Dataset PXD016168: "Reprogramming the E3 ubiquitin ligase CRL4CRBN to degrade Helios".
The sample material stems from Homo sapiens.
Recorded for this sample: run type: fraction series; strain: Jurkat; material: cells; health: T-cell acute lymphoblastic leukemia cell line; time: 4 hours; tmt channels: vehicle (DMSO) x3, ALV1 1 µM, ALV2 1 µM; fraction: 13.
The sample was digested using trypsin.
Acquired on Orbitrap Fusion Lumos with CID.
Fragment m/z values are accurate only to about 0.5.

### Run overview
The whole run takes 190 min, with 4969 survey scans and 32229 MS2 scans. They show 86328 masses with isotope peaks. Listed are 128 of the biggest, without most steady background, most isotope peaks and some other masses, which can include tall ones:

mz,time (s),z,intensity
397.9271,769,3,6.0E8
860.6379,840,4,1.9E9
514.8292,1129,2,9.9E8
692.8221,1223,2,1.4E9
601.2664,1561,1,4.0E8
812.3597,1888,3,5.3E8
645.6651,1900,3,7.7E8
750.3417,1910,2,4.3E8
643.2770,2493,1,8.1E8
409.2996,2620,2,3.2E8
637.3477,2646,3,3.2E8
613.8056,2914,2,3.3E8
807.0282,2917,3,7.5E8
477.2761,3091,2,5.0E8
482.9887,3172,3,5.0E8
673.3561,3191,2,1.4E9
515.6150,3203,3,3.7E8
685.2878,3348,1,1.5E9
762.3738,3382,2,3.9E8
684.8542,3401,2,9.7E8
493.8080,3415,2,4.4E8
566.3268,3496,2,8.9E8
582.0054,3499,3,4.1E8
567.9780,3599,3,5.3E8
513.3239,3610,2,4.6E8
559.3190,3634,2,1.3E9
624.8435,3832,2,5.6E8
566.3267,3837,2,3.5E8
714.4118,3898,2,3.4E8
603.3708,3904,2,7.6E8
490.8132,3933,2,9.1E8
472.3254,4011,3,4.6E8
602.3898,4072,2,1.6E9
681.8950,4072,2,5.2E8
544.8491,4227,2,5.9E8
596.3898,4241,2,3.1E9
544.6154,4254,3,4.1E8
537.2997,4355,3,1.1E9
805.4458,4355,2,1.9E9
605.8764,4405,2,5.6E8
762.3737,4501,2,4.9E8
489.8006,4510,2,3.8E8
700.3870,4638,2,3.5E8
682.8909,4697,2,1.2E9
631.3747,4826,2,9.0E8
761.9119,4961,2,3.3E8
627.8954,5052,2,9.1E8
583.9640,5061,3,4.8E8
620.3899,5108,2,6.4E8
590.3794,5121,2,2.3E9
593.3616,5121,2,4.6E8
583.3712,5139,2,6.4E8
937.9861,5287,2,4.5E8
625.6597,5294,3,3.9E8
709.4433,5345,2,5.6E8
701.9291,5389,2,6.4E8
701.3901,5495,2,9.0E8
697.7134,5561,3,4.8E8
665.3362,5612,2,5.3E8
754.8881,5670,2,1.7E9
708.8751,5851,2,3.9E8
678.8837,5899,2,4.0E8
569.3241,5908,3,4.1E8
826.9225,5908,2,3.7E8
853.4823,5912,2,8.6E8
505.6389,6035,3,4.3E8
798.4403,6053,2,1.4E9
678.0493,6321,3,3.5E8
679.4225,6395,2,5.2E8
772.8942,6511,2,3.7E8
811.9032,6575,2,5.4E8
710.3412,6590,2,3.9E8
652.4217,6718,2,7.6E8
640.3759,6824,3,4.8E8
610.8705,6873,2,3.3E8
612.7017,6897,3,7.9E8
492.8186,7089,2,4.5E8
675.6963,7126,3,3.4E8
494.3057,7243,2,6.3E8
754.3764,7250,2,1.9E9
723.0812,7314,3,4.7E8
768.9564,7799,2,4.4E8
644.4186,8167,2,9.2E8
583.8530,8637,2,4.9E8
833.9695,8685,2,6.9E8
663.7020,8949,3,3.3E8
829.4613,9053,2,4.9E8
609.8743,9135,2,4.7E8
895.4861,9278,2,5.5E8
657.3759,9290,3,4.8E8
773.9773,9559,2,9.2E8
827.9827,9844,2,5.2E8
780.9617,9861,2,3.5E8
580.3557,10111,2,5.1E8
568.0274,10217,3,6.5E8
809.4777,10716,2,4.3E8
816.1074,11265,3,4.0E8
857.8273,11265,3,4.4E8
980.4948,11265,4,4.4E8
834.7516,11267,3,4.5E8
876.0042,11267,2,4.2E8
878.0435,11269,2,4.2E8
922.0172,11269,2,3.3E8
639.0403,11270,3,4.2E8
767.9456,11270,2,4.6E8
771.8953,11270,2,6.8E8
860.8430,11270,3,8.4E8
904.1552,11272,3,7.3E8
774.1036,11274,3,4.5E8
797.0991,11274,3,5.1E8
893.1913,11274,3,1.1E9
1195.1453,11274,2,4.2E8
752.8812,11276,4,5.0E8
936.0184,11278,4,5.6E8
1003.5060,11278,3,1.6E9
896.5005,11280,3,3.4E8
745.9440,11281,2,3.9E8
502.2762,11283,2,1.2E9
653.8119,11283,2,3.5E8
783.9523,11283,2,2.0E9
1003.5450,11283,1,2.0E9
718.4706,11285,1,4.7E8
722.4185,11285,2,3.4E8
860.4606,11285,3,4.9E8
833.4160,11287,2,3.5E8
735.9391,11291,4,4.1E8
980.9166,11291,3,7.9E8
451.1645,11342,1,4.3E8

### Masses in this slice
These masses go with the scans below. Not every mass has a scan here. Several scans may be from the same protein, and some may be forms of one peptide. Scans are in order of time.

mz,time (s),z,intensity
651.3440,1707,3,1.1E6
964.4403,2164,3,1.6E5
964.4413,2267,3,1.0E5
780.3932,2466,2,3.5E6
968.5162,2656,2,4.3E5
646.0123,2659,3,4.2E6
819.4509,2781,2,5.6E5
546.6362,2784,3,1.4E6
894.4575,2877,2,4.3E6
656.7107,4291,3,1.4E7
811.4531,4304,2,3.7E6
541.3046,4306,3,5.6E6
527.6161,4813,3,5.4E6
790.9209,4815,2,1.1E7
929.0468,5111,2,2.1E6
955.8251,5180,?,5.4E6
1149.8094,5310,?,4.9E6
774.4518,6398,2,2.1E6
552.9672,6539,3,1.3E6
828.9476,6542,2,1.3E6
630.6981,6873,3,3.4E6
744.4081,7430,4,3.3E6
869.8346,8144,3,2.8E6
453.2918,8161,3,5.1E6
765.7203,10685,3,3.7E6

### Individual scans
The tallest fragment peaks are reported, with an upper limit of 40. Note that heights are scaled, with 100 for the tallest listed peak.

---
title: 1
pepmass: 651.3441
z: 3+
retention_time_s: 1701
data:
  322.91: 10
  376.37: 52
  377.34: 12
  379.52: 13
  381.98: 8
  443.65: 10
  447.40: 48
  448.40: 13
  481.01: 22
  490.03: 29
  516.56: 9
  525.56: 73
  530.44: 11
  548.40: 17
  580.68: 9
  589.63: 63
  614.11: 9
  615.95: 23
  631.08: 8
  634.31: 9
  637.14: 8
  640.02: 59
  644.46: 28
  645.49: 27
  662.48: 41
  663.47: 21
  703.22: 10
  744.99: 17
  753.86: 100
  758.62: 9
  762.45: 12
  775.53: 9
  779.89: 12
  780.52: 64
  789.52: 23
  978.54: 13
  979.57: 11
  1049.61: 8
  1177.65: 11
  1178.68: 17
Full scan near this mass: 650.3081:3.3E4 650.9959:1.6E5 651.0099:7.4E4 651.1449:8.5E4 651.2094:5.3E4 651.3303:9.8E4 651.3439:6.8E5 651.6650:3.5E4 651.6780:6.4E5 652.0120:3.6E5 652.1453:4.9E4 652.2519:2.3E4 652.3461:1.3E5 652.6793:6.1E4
Ranking:
* [+229.1629]-EM[+15.9949]QQSEAQINTAK[+229.1629] | confident
From: Probable ATP-dependent RNA helicase DDX27 (DDX27, Q96GQ7)
Explained peaks:
- y1, 376.37
- y1 isotope, 377.34
- y2, 447.40
- y2 isotope, 448.40
- b6-H2O²⁺, 481.01
- b6²⁺, 490.03
- b7-H2O²⁺, 516.56
- b7²⁺, 525.56
- y3-H2O, 530.44
- y3, 548.40
- b8²⁺, 589.63
- b3, 634.31
- y4-H2O, 644.46
- y4, 662.48
- y4 isotope, 663.47
- b10²⁺, 703.22
- y5-NH3, 758.62
- b4, 762.45
- y5, 775.53
- b6, 978.54
- b7, 1049.61
- b8, 1177.65

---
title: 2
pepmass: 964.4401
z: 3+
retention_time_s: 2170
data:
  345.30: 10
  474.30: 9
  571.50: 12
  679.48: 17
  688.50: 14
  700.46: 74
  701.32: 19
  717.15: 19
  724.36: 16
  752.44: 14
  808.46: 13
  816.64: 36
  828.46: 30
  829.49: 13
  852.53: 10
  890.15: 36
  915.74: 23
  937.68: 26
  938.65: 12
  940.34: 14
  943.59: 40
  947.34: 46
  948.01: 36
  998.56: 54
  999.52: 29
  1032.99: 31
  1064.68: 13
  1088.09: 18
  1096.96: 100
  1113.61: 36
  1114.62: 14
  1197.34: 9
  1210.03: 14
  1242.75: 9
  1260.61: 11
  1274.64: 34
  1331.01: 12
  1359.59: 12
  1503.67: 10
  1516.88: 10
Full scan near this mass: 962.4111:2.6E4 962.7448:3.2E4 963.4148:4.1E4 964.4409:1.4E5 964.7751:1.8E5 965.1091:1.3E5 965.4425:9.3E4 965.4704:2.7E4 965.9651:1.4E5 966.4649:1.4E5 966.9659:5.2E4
Ranking:
* [+229.1629]-DNQHQGSYSEGAQM[+15.9949]N[+0.9840]GIQPEEIGR | confident
From: General vesicular transport factor p115 (USO1, O60763)
Explained peaks:
- y3, 345.30
- y4, 474.30
- b10²⁺, 688.50
- y6, 700.46
- y6 isotope, 701.32
- b11²⁺, 717.15
- b4, 724.36
- b12²⁺, 752.44
- b13²⁺, 816.64
- y7, 828.46
- y7 isotope, 829.49
- b5, 852.53
- b14²⁺, 890.15
- b15²⁺, 947.34
- y9, 998.56
- y9 isotope, 999.52
- b18²⁺, 1096.96
- y10, 1113.61
- y10 isotope, 1114.62
- b20²⁺, 1210.03
- y11, 1260.61
- b22²⁺, 1331.01
- b23²⁺, 1359.59
- b12, 1503.67
- y14, 1516.88

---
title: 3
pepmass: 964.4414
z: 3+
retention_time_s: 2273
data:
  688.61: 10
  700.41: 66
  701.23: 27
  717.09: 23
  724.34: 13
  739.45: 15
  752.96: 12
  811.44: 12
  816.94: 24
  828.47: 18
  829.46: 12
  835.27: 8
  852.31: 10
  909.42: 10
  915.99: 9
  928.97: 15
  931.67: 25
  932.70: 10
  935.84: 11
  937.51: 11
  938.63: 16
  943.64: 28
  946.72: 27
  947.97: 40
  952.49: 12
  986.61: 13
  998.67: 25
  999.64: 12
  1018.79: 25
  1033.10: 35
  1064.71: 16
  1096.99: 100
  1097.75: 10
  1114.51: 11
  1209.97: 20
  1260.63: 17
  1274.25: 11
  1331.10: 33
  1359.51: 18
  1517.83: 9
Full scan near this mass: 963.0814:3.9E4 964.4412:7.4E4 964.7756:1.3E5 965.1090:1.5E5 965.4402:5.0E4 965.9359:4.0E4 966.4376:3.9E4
Same precursor as scan 2, but 2 min later. Shared peaks include that scan's b4, b5, b10²⁺, b11²⁺, y6, y7, y9 and y11.
Ranking:
* [+229.1629]-DNQHQGSYSEGAQM[+15.9949]N[+0.9840]GIQPEEIGR | leaning
From: General vesicular transport factor p115 (USO1, O60763), if the peptide is right
Explained peaks:
- b10²⁺, 688.61
- y6, 700.41
- y6 isotope, 701.23
- b11²⁺, 717.09
- b4, 724.34
- y7-NH3, 811.44
- y7, 828.47
- y7 isotope, 829.46
- b5, 852.31
- b6, 909.42
- b15-H2O²⁺, 938.63
- y9, 998.67
- y9 isotope, 999.64
- y11, 1260.63
- y23²⁺ or b21²⁺, 1274.25

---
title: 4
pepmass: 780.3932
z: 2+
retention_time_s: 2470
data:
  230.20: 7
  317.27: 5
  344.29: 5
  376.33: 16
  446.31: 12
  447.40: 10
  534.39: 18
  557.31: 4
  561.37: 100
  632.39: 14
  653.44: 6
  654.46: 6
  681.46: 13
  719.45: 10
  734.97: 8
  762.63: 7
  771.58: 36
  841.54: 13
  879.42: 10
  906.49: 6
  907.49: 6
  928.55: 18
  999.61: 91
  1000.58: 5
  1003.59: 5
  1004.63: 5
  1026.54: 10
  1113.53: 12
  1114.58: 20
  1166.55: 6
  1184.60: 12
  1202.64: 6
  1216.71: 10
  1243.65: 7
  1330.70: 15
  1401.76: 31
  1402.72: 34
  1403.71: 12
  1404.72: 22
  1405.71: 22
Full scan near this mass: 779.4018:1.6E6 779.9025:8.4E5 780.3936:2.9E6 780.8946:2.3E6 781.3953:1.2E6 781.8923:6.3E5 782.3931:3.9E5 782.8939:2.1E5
Ranking:
* [+229.1629]-SEDASC[+57.0215]FSAK[+229.1629] | confident
From: YEATS domain-containing protein 2 (YEATS2, Q9ULM3)
Explained peaks:
- b1, 317.27
- y1, 376.33
- b2, 446.31
- y2, 447.40
- y3, 534.39
- b3, 561.37
- b4, 632.39
- y4, 681.46
- b5, 719.45
- precursor-H2O²⁺, 771.58
- y5, 841.54
- b6, 879.42
- y6, 928.55
- y7, 999.61
- y7 isotope, 1000.58
- b7, 1026.54
- b8, 1113.53
- y8, 1114.58
- b9-H2O, 1166.55
- b9, 1184.60
- y9, 1243.65

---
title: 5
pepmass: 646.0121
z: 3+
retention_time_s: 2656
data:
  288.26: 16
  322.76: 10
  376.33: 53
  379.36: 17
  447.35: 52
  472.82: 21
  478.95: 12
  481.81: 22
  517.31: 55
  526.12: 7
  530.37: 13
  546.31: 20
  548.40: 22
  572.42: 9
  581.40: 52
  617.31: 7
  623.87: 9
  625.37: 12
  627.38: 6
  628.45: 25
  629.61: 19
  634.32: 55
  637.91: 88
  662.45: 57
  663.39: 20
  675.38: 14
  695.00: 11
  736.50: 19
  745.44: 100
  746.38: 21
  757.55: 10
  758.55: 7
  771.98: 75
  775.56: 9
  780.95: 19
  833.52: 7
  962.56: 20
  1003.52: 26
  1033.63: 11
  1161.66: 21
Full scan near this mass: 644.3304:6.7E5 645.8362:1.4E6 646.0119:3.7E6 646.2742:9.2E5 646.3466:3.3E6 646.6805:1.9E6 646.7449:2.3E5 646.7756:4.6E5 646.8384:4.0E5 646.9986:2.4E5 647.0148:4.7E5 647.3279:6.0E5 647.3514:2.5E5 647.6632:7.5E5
Compared with scan 1, this peptide measures about 16.00 Da lighter. Recurring here: that scan's y1, y2, y3, y4 and y5. Moved by the same mass, divided by the ion's charge: scan 1's b6 to 962.56, b6²⁺ to 481.81, b7 to 1033.63, b7²⁺ to 517.31, b8 to 1161.66.
Ranking:
* [+229.1629]-EMQQSEAQINTAK[+229.1629] | confident
From: Probable ATP-dependent RNA helicase DDX27 (DDX27, Q96GQ7)
Explained peaks:
- y1, 376.33
- y2, 447.35
- b6-H2O²⁺, 472.82
- y7-H2O²⁺, 478.95
- b6²⁺, 481.81
- b7²⁺, 517.31
- y3-H2O, 530.37
- y3, 548.40
- b8-H2O²⁺, 572.42
- b8²⁺, 581.40
- b9²⁺, 637.91
- y4, 662.45
- y4 isotope, 663.39
- b10²⁺, 695.00
- b11-H2O²⁺, 736.50
- b11²⁺, 745.44
- y5-H2O, 757.55
- b12-H2O²⁺, 771.98
- y5, 775.56
- b5, 833.52
- b6, 962.56
- b7, 1033.63
- b8, 1161.66

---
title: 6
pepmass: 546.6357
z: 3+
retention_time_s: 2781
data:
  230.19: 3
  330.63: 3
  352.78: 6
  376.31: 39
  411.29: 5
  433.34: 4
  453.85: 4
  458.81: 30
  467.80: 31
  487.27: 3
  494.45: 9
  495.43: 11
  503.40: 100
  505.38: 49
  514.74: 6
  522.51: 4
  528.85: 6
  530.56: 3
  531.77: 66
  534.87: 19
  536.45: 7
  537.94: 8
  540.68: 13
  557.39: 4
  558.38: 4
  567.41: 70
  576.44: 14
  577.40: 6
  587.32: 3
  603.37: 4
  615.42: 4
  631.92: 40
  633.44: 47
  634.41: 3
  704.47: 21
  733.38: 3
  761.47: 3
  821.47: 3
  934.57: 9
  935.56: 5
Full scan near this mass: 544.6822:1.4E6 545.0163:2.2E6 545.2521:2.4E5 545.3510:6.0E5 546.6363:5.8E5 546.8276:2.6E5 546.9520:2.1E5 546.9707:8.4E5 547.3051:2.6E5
Ranking:
* [+229.1629]-ASGAAM[+15.9949]SLAGAEK[+229.1629] | confident
From: Amino acid transporter heavy chain SLC3A2 (SLC3A2, P08195)
Explained peaks:
- y5²⁺, 352.78
- y1, 376.31
- b7²⁺, 411.29
- b8-H2O²⁺, 458.81
- b8²⁺, 467.80
- y2-H2O, 487.27
- b9-H2O²⁺, 494.45
- b9²⁺, 503.40
- y2, 505.38
- b10²⁺, 531.77
- precursor-H2O³⁺, 540.68
- b11²⁺, 567.41
- y3, 576.44
- y3 isotope, 577.40
- b5, 587.32
- y4-H2O, 615.42
- b12²⁺, 631.92
- y4, 633.44
- y4 isotope, 634.41
- y5, 704.47
- b7, 821.47
- b8, 934.57
- b8 isotope, 935.56

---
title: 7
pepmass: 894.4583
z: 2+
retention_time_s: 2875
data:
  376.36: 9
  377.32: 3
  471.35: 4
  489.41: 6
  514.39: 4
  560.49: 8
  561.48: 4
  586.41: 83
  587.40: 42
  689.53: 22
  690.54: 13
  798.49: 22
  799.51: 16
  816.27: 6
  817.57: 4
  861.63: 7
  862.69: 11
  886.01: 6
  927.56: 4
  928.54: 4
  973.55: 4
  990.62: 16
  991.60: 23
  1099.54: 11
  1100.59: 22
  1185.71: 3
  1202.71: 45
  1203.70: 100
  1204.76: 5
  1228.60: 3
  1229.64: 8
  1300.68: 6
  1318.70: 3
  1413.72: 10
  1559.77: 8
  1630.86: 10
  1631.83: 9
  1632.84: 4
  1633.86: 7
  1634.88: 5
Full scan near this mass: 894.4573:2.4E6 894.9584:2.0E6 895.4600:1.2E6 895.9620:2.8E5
Ranking:
* [+229.1629]-PGSDPDEGDEALK[+229.1629] | confident
From: Inositol 1,4,5-trisphosphate-gated calcium channel ITPR2 (ITPR2, Q14571)
Explained peaks:
- y1, 376.36
- y1 isotope, 377.32
- b3, 471.35
- y2, 489.41
- y3, 560.49
- y3 isotope, 561.48
- b4, 586.41
- b4 isotope, 587.40
- y4, 689.53
- y4 isotope, 690.54
- b6, 798.49
- y6, 861.63
- b7, 927.56
- y7-NH3, 973.55
- y7, 990.62
- b9, 1099.54
- y9-NH3, 1185.71
- y9, 1202.71
- b10, 1228.60
- y10-NH3, 1300.68

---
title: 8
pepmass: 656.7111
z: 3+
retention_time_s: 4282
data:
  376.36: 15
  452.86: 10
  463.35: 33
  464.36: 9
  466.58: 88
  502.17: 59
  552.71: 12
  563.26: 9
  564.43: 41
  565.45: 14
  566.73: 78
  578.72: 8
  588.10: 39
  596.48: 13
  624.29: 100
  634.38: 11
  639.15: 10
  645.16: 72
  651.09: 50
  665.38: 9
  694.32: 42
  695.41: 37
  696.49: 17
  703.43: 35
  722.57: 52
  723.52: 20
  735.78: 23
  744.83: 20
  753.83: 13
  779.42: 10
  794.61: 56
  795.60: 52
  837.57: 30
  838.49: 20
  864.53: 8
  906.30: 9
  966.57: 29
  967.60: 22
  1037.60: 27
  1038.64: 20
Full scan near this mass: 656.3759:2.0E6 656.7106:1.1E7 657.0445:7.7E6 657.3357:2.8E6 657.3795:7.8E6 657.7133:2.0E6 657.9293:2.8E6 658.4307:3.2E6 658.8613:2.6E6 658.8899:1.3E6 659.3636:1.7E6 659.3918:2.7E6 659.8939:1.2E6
Ranking:
* [+229.1629]-PGLVVVHAEDGTTSK[+229.1629] | confident
From: ATP synthase F(1) complex subunit delta, mitochondrial (ATP5F1D, P30049)
Explained peaks:
- y1, 376.36
- y2, 463.35
- y2 isotope, 464.36
- b7²⁺, 466.58
- b8²⁺, 502.17
- y3, 564.43
- y3 isotope, 565.45
- b9²⁺, 566.73
- y9²⁺, 588.10
- b4, 596.48
- b10²⁺, 624.29
- precursor-H2O³⁺, 651.09
- y4, 665.38
- y5, 722.57
- y5 isotope, 723.52
- b13²⁺, 753.83
- b6, 794.61
- y6, 837.57
- y6 isotope, 838.49
- y7, 966.57
- y7 isotope, 967.60
- y8, 1037.60
- y8 isotope, 1038.64

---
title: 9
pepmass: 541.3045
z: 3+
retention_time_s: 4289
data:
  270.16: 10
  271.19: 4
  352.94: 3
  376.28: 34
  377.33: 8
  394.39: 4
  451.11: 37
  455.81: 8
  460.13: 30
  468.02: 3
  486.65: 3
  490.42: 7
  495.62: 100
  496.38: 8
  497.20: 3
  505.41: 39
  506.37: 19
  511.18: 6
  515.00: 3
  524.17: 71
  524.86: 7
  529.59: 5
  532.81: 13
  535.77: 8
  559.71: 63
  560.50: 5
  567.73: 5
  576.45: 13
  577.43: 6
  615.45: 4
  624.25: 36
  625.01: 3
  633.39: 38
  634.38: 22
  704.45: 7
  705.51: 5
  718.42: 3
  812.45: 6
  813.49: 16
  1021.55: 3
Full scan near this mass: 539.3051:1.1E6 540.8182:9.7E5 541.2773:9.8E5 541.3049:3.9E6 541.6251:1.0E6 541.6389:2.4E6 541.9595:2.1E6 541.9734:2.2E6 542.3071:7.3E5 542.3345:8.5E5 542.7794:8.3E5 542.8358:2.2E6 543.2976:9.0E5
Relative to scan 6, this peptide measures about 15.99 Da lighter. Recurring here: scan 6's y1, y2, y3, y4, y5 and y5²⁺. Shifted by that mass, divided by the ion's charge: scan 6's b8²⁺ to 460.13, b9²⁺ to 495.62, b10²⁺ to 524.17, b11²⁺ to 559.71, b12²⁺ to 624.25.
Ranking:
* [+229.1629]-ASGAAMSLAGAEK[+229.1629] | confident
From: Amino acid transporter heavy chain SLC3A2 (SLC3A2, P08195)
Explained peaks:
- y5²⁺, 352.94
- y1, 376.28
- y1 isotope, 377.33
- b7-H2O²⁺, 394.39
- b8-H2O²⁺, 451.11
- b8²⁺, 460.13
- b9²⁺, 495.62
- y2, 505.41
- b10-H2O²⁺, 515.00
- b10²⁺, 524.17
- b11²⁺, 559.71
- y3, 576.45
- y3 isotope, 577.43
- b12²⁺, 624.25
- y4, 633.39
- y5, 704.45
- b6, 718.42

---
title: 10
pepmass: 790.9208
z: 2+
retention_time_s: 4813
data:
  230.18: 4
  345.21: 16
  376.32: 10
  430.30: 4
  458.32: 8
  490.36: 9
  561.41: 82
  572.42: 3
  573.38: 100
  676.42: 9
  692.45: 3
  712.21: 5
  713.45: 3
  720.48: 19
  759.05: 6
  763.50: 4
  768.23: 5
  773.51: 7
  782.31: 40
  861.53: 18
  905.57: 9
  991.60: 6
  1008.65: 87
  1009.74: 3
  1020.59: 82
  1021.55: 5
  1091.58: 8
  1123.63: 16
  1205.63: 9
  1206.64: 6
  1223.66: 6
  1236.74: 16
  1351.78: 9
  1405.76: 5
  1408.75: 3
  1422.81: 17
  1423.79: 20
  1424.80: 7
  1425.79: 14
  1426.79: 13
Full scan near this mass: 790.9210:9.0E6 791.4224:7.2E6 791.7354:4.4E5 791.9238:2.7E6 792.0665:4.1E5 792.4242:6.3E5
Ranking:
* [+229.1629]-DLDFANDANK[+229.1629] | confident
From: Inositol 1,4,5-trisphosphate-gated calcium channel ITPR2 (ITPR2, Q14571)
Explained peaks:
- b1, 345.21
- y1, 376.32
- a2, 430.30
- b2, 458.32
- y2, 490.36
- y3, 561.41
- b3, 573.38
- y4, 676.42
- a4, 692.45
- b4, 720.48
- a5, 763.50
- precursor-H2O²⁺, 782.31
- y6, 861.53
- b6, 905.57
- y7-NH3, 991.60
- y7, 1008.65
- y7 isotope, 1009.74
- b7, 1020.59
- b7 isotope, 1021.55
- b8, 1091.58
- y8, 1123.63
- b9, 1205.63
- b9 isotope, 1206.64
- y9, 1236.74

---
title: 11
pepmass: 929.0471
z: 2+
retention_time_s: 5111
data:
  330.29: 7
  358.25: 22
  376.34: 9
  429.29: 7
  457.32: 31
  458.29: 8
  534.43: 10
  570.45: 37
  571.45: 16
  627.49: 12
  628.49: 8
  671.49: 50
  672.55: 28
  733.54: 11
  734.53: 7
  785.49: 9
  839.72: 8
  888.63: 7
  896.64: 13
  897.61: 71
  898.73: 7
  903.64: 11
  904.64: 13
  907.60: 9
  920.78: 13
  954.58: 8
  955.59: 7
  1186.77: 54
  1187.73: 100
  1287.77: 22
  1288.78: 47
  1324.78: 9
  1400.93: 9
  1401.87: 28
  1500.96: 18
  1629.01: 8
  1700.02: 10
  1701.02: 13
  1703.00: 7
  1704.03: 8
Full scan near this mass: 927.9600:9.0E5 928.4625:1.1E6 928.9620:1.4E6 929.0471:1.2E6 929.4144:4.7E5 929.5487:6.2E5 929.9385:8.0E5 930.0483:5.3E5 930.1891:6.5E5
Ranking:
* [+229.1629]-QVITPGEGIAQSAK[+229.1629] | confident
From: YEATS domain-containing protein 2 (YEATS2, Q9ULM3)
Explained peaks:
- a1, 330.29
- b1, 358.25
- y1, 376.34
- b2, 457.32
- b2 isotope, 458.29
- y3, 534.43
- b3, 570.45
- b3 isotope, 571.45
- b4, 671.49
- b4 isotope, 672.55
- y5, 733.54
- y7, 903.64
- b7, 954.58
- y10, 1186.77
- y11, 1287.77
- y12, 1400.93

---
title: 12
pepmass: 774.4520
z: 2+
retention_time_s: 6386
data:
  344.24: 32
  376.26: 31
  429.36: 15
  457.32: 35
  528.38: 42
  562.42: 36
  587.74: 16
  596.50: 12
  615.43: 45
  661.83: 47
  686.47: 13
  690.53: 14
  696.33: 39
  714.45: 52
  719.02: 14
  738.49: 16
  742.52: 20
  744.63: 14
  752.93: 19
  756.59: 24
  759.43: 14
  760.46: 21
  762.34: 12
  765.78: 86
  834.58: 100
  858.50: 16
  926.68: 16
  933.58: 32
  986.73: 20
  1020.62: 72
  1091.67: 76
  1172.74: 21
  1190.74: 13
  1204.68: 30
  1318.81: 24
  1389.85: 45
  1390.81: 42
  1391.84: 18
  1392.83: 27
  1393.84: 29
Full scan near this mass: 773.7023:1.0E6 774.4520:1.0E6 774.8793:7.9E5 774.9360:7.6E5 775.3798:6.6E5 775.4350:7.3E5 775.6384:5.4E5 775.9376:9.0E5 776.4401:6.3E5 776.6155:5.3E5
Ranking:
* [+229.1629]-NLASVGSQWK[+229.1629] | confident
From: Zinc finger protein 669 (ZNF669, Q96BR6)
Explained peaks:
- b1, 344.24
- y1, 376.26
- a2, 429.36
- b2, 457.32
- b3, 528.38
- y2, 562.42
- b4, 615.43
- a5, 686.47
- y3, 690.53
- b5, 714.45
- y4-H2O, 759.43
- y4-NH3, 760.46
- precursor-H2O²⁺, 765.78
- y5, 834.58
- b7, 858.50
- y6, 933.58
- b8, 986.73
- y7, 1020.62
- y8, 1091.67
- b9, 1172.74
- y9, 1204.68

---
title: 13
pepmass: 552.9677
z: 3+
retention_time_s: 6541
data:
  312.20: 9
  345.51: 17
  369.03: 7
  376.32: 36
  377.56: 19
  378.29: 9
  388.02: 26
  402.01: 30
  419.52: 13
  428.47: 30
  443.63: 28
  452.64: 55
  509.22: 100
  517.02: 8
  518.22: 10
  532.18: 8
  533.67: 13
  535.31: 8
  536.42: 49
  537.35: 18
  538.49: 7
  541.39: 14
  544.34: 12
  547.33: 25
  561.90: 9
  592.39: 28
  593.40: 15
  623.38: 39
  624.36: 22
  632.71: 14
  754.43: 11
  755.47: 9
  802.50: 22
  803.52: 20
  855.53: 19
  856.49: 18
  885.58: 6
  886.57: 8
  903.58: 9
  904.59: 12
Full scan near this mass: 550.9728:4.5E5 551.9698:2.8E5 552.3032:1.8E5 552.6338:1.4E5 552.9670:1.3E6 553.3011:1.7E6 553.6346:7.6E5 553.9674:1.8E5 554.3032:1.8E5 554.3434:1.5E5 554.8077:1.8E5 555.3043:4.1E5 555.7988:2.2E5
Ranking:
* [+229.1629]-SFQPITMSC[+57.0215]K[+229.1629] | confident
From: YEATS domain-containing protein 2 (YEATS2, Q9ULM3)
Explained peaks:
- y3²⁺, 312.20
- y1, 376.32
- b5²⁺, 402.01
- y5²⁺, 428.47
- b6²⁺, 452.64
- y7²⁺, 533.67
- y2, 536.42
- y2 isotope, 537.35
- precursor-H2O³⁺, 547.33
- b3, 592.39
- y3, 623.38
- y4, 754.43
- b5, 802.50
- y5, 855.53
- b6-H2O, 885.58
- b6, 903.58

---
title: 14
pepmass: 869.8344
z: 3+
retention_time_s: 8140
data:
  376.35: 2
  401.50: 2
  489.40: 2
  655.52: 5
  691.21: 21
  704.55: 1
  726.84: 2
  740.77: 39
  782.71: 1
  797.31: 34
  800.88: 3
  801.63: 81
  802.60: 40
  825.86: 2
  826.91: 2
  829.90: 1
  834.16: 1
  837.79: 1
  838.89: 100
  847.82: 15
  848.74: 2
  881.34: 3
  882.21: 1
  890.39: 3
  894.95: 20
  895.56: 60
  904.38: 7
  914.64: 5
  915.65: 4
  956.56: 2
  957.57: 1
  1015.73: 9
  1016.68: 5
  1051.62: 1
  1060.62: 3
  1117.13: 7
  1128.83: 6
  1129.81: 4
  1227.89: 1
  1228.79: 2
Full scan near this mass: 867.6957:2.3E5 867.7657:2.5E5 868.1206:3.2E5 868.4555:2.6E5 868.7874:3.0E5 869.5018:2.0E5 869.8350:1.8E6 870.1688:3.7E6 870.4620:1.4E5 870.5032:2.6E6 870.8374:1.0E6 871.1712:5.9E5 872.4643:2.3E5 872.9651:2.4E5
Ranking:
* [+229.1629]-IHSSQSSPQQAVLTIPSQLK[+229.1629] | confident
From: YEATS domain-containing protein 2 (YEATS2, Q9ULM3)
Explained peaks:
- y1, 376.35
- y5²⁺, 401.50
- y2, 489.40
- b10²⁺, 655.52
- b11²⁺, 691.21
- y4, 704.55
- b12²⁺, 740.77
- b13²⁺, 797.31
- y5, 801.63
- y5 isotope, 802.60
- b14²⁺, 847.82
- b15-H2O²⁺, 894.95
- y6, 914.64
- b7, 956.56
- b7 isotope, 957.57
- y7, 1015.73
- y7 isotope, 1016.68
- y8, 1128.83
- y8 isotope, 1129.81
- y9, 1227.89

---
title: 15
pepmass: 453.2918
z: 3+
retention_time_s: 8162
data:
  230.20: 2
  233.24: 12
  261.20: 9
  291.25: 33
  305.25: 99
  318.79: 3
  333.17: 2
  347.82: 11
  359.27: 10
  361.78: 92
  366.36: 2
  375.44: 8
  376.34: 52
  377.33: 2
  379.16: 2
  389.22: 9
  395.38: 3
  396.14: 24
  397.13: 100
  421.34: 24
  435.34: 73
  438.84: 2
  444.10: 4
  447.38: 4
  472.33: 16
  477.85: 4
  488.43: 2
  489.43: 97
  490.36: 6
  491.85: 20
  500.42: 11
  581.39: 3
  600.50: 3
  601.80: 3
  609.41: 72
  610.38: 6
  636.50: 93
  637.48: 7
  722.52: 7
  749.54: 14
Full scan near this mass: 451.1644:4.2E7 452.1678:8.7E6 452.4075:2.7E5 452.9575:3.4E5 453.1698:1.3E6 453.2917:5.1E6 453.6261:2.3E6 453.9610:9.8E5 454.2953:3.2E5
Ranking:
* [+229.1629]-ELHLFLK[+229.1629] | confident
From: AMP deaminase 3 (AMPD3, Q01432)
Explained peaks:
- b3²⁺, 305.25
- y3²⁺, 318.79
- b1, 359.27
- b4²⁺, 361.78
- y4²⁺, 375.44
- y1, 376.34
- y1 isotope, 377.33
- b5²⁺, 435.34
- y5²⁺, 444.10
- b2, 472.33
- y2, 489.43
- y2 isotope, 490.36
- b6²⁺, 491.85
- y6²⁺, 500.42
- a3, 581.39
- b3, 609.41
- b3 isotope, 610.38
- y3, 636.50
- y3 isotope, 637.48
- b4, 722.52
- y4, 749.54

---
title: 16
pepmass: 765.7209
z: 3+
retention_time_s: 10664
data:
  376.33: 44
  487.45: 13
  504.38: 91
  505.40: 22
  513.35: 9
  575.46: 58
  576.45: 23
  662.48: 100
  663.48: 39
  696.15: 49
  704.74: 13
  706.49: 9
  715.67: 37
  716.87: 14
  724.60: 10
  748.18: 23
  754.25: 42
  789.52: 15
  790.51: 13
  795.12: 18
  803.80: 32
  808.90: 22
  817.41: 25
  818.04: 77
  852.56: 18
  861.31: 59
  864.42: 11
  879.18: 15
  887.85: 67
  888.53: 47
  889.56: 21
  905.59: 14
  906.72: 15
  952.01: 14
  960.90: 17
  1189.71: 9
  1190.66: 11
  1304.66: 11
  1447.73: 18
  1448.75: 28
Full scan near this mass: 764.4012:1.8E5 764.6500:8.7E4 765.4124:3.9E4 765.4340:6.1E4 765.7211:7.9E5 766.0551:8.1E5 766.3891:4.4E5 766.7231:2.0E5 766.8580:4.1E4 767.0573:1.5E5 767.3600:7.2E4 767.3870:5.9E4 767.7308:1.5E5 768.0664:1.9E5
Ranking:
* [+229.1629]-PWFEVGDENSGWSAQK[+229.1629] | confident
From: General vesicular transport factor p115 (USO1, O60763)
Explained peaks:
- y1, 376.33
- y2-NH3, 487.45
- y2, 504.38
- y2 isotope, 505.40
- b2, 513.35
- y3, 575.46
- y3 isotope, 576.45
- y4, 662.48
- y4 isotope, 663.48
- b10²⁺, 696.15
- y11²⁺, 704.74
- b11-H2O²⁺, 715.67
- b11²⁺, 724.60
- y12²⁺, 754.25
- b4, 789.52
- b12²⁺, 817.41
- b13²⁺, 861.31
- b5, 888.53
- b5 isotope, 889.56
- y6, 905.59
- b15²⁺, 960.90
- b8, 1189.71
- b11, 1447.73

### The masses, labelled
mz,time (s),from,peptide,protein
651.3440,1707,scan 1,[+229.1629]-EM[+15.9949]QQSEAQINTAK[+229.1629],DDX27
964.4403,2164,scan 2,[+229.1629]-DNQHQGSYSEGAQM[+15.9949]N[+0.9840]GIQPEEIGR,USO1
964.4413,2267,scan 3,[+229.1629]-DNQHQGSYSEGAQM[+15.9949]N[+0.9840]GIQPEEIGR (uncertain),"USO1, if the peptide is right"
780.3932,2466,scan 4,[+229.1629]-SEDASC[+57.0215]FSAK[+229.1629],YEATS2
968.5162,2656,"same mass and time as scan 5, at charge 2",[+229.1629]-EMQQSEAQINTAK[+229.1629],DDX27
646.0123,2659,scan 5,[+229.1629]-EMQQSEAQINTAK[+229.1629],DDX27
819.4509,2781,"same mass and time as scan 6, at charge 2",[+229.1629]-ASGAAM[+15.9949]SLAGAEK[+229.1629],SLC3A2
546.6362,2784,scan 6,[+229.1629]-ASGAAM[+15.9949]SLAGAEK[+229.1629],SLC3A2
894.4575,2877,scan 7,[+229.1629]-PGSDPDEGDEALK[+229.1629],ITPR2
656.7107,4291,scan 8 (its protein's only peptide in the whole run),[+229.1629]-PGLVVVHAEDGTTSK[+229.1629],ATP5F1D (rests on one peptide)
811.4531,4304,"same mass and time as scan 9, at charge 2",[+229.1629]-ASGAAMSLAGAEK[+229.1629],SLC3A2
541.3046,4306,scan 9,[+229.1629]-ASGAAMSLAGAEK[+229.1629],SLC3A2
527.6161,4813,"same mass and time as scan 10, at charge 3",[+229.1629]-DLDFANDANK[+229.1629],ITPR2
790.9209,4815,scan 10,[+229.1629]-DLDFANDANK[+229.1629],ITPR2
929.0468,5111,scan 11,[+229.1629]-QVITPGEGIAQSAK[+229.1629],YEATS2
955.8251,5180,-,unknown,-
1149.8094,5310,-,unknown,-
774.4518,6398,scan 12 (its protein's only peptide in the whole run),[+229.1629]-NLASVGSQWK[+229.1629],ZNF669 (rests on one peptide)
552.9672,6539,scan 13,[+229.1629]-SFQPITMSC[+57.0215]K[+229.1629],YEATS2
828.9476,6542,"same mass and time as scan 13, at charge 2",[+229.1629]-SFQPITMSC[+57.0215]K[+229.1629],YEATS2
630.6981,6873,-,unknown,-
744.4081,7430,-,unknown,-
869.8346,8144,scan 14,[+229.1629]-IHSSQSSPQQAVLTIPSQLK[+229.1629],YEATS2
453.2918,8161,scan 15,[+229.1629]-ELHLFLK[+229.1629],AMPD3
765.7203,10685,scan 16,[+229.1629]-PWFEVGDENSGWSAQK[+229.1629],USO1

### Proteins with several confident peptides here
- Scans 2 and 16: 2 peptides of General vesicular transport factor p115 (USO1, O60763). These scans cover residues 261-276 and 711-734 of its 962 residues. Scan 3 may belong here too.
- Scans 4, 11, 13 and 14: 4 peptides of YEATS domain-containing protein 2 (YEATS2, Q9ULM3). These scans cover residues 451-460, 631-644, 1037-1056 and 1168-1177 of its 1422 residues.
- Scans 7 and 10: 2 peptides of Inositol 1,4,5-trisphosphate-gated calcium channel ITPR2 (ITPR2, Q14571). These scans cover residues 441-450 and 2128-2140 of its 2701 residues.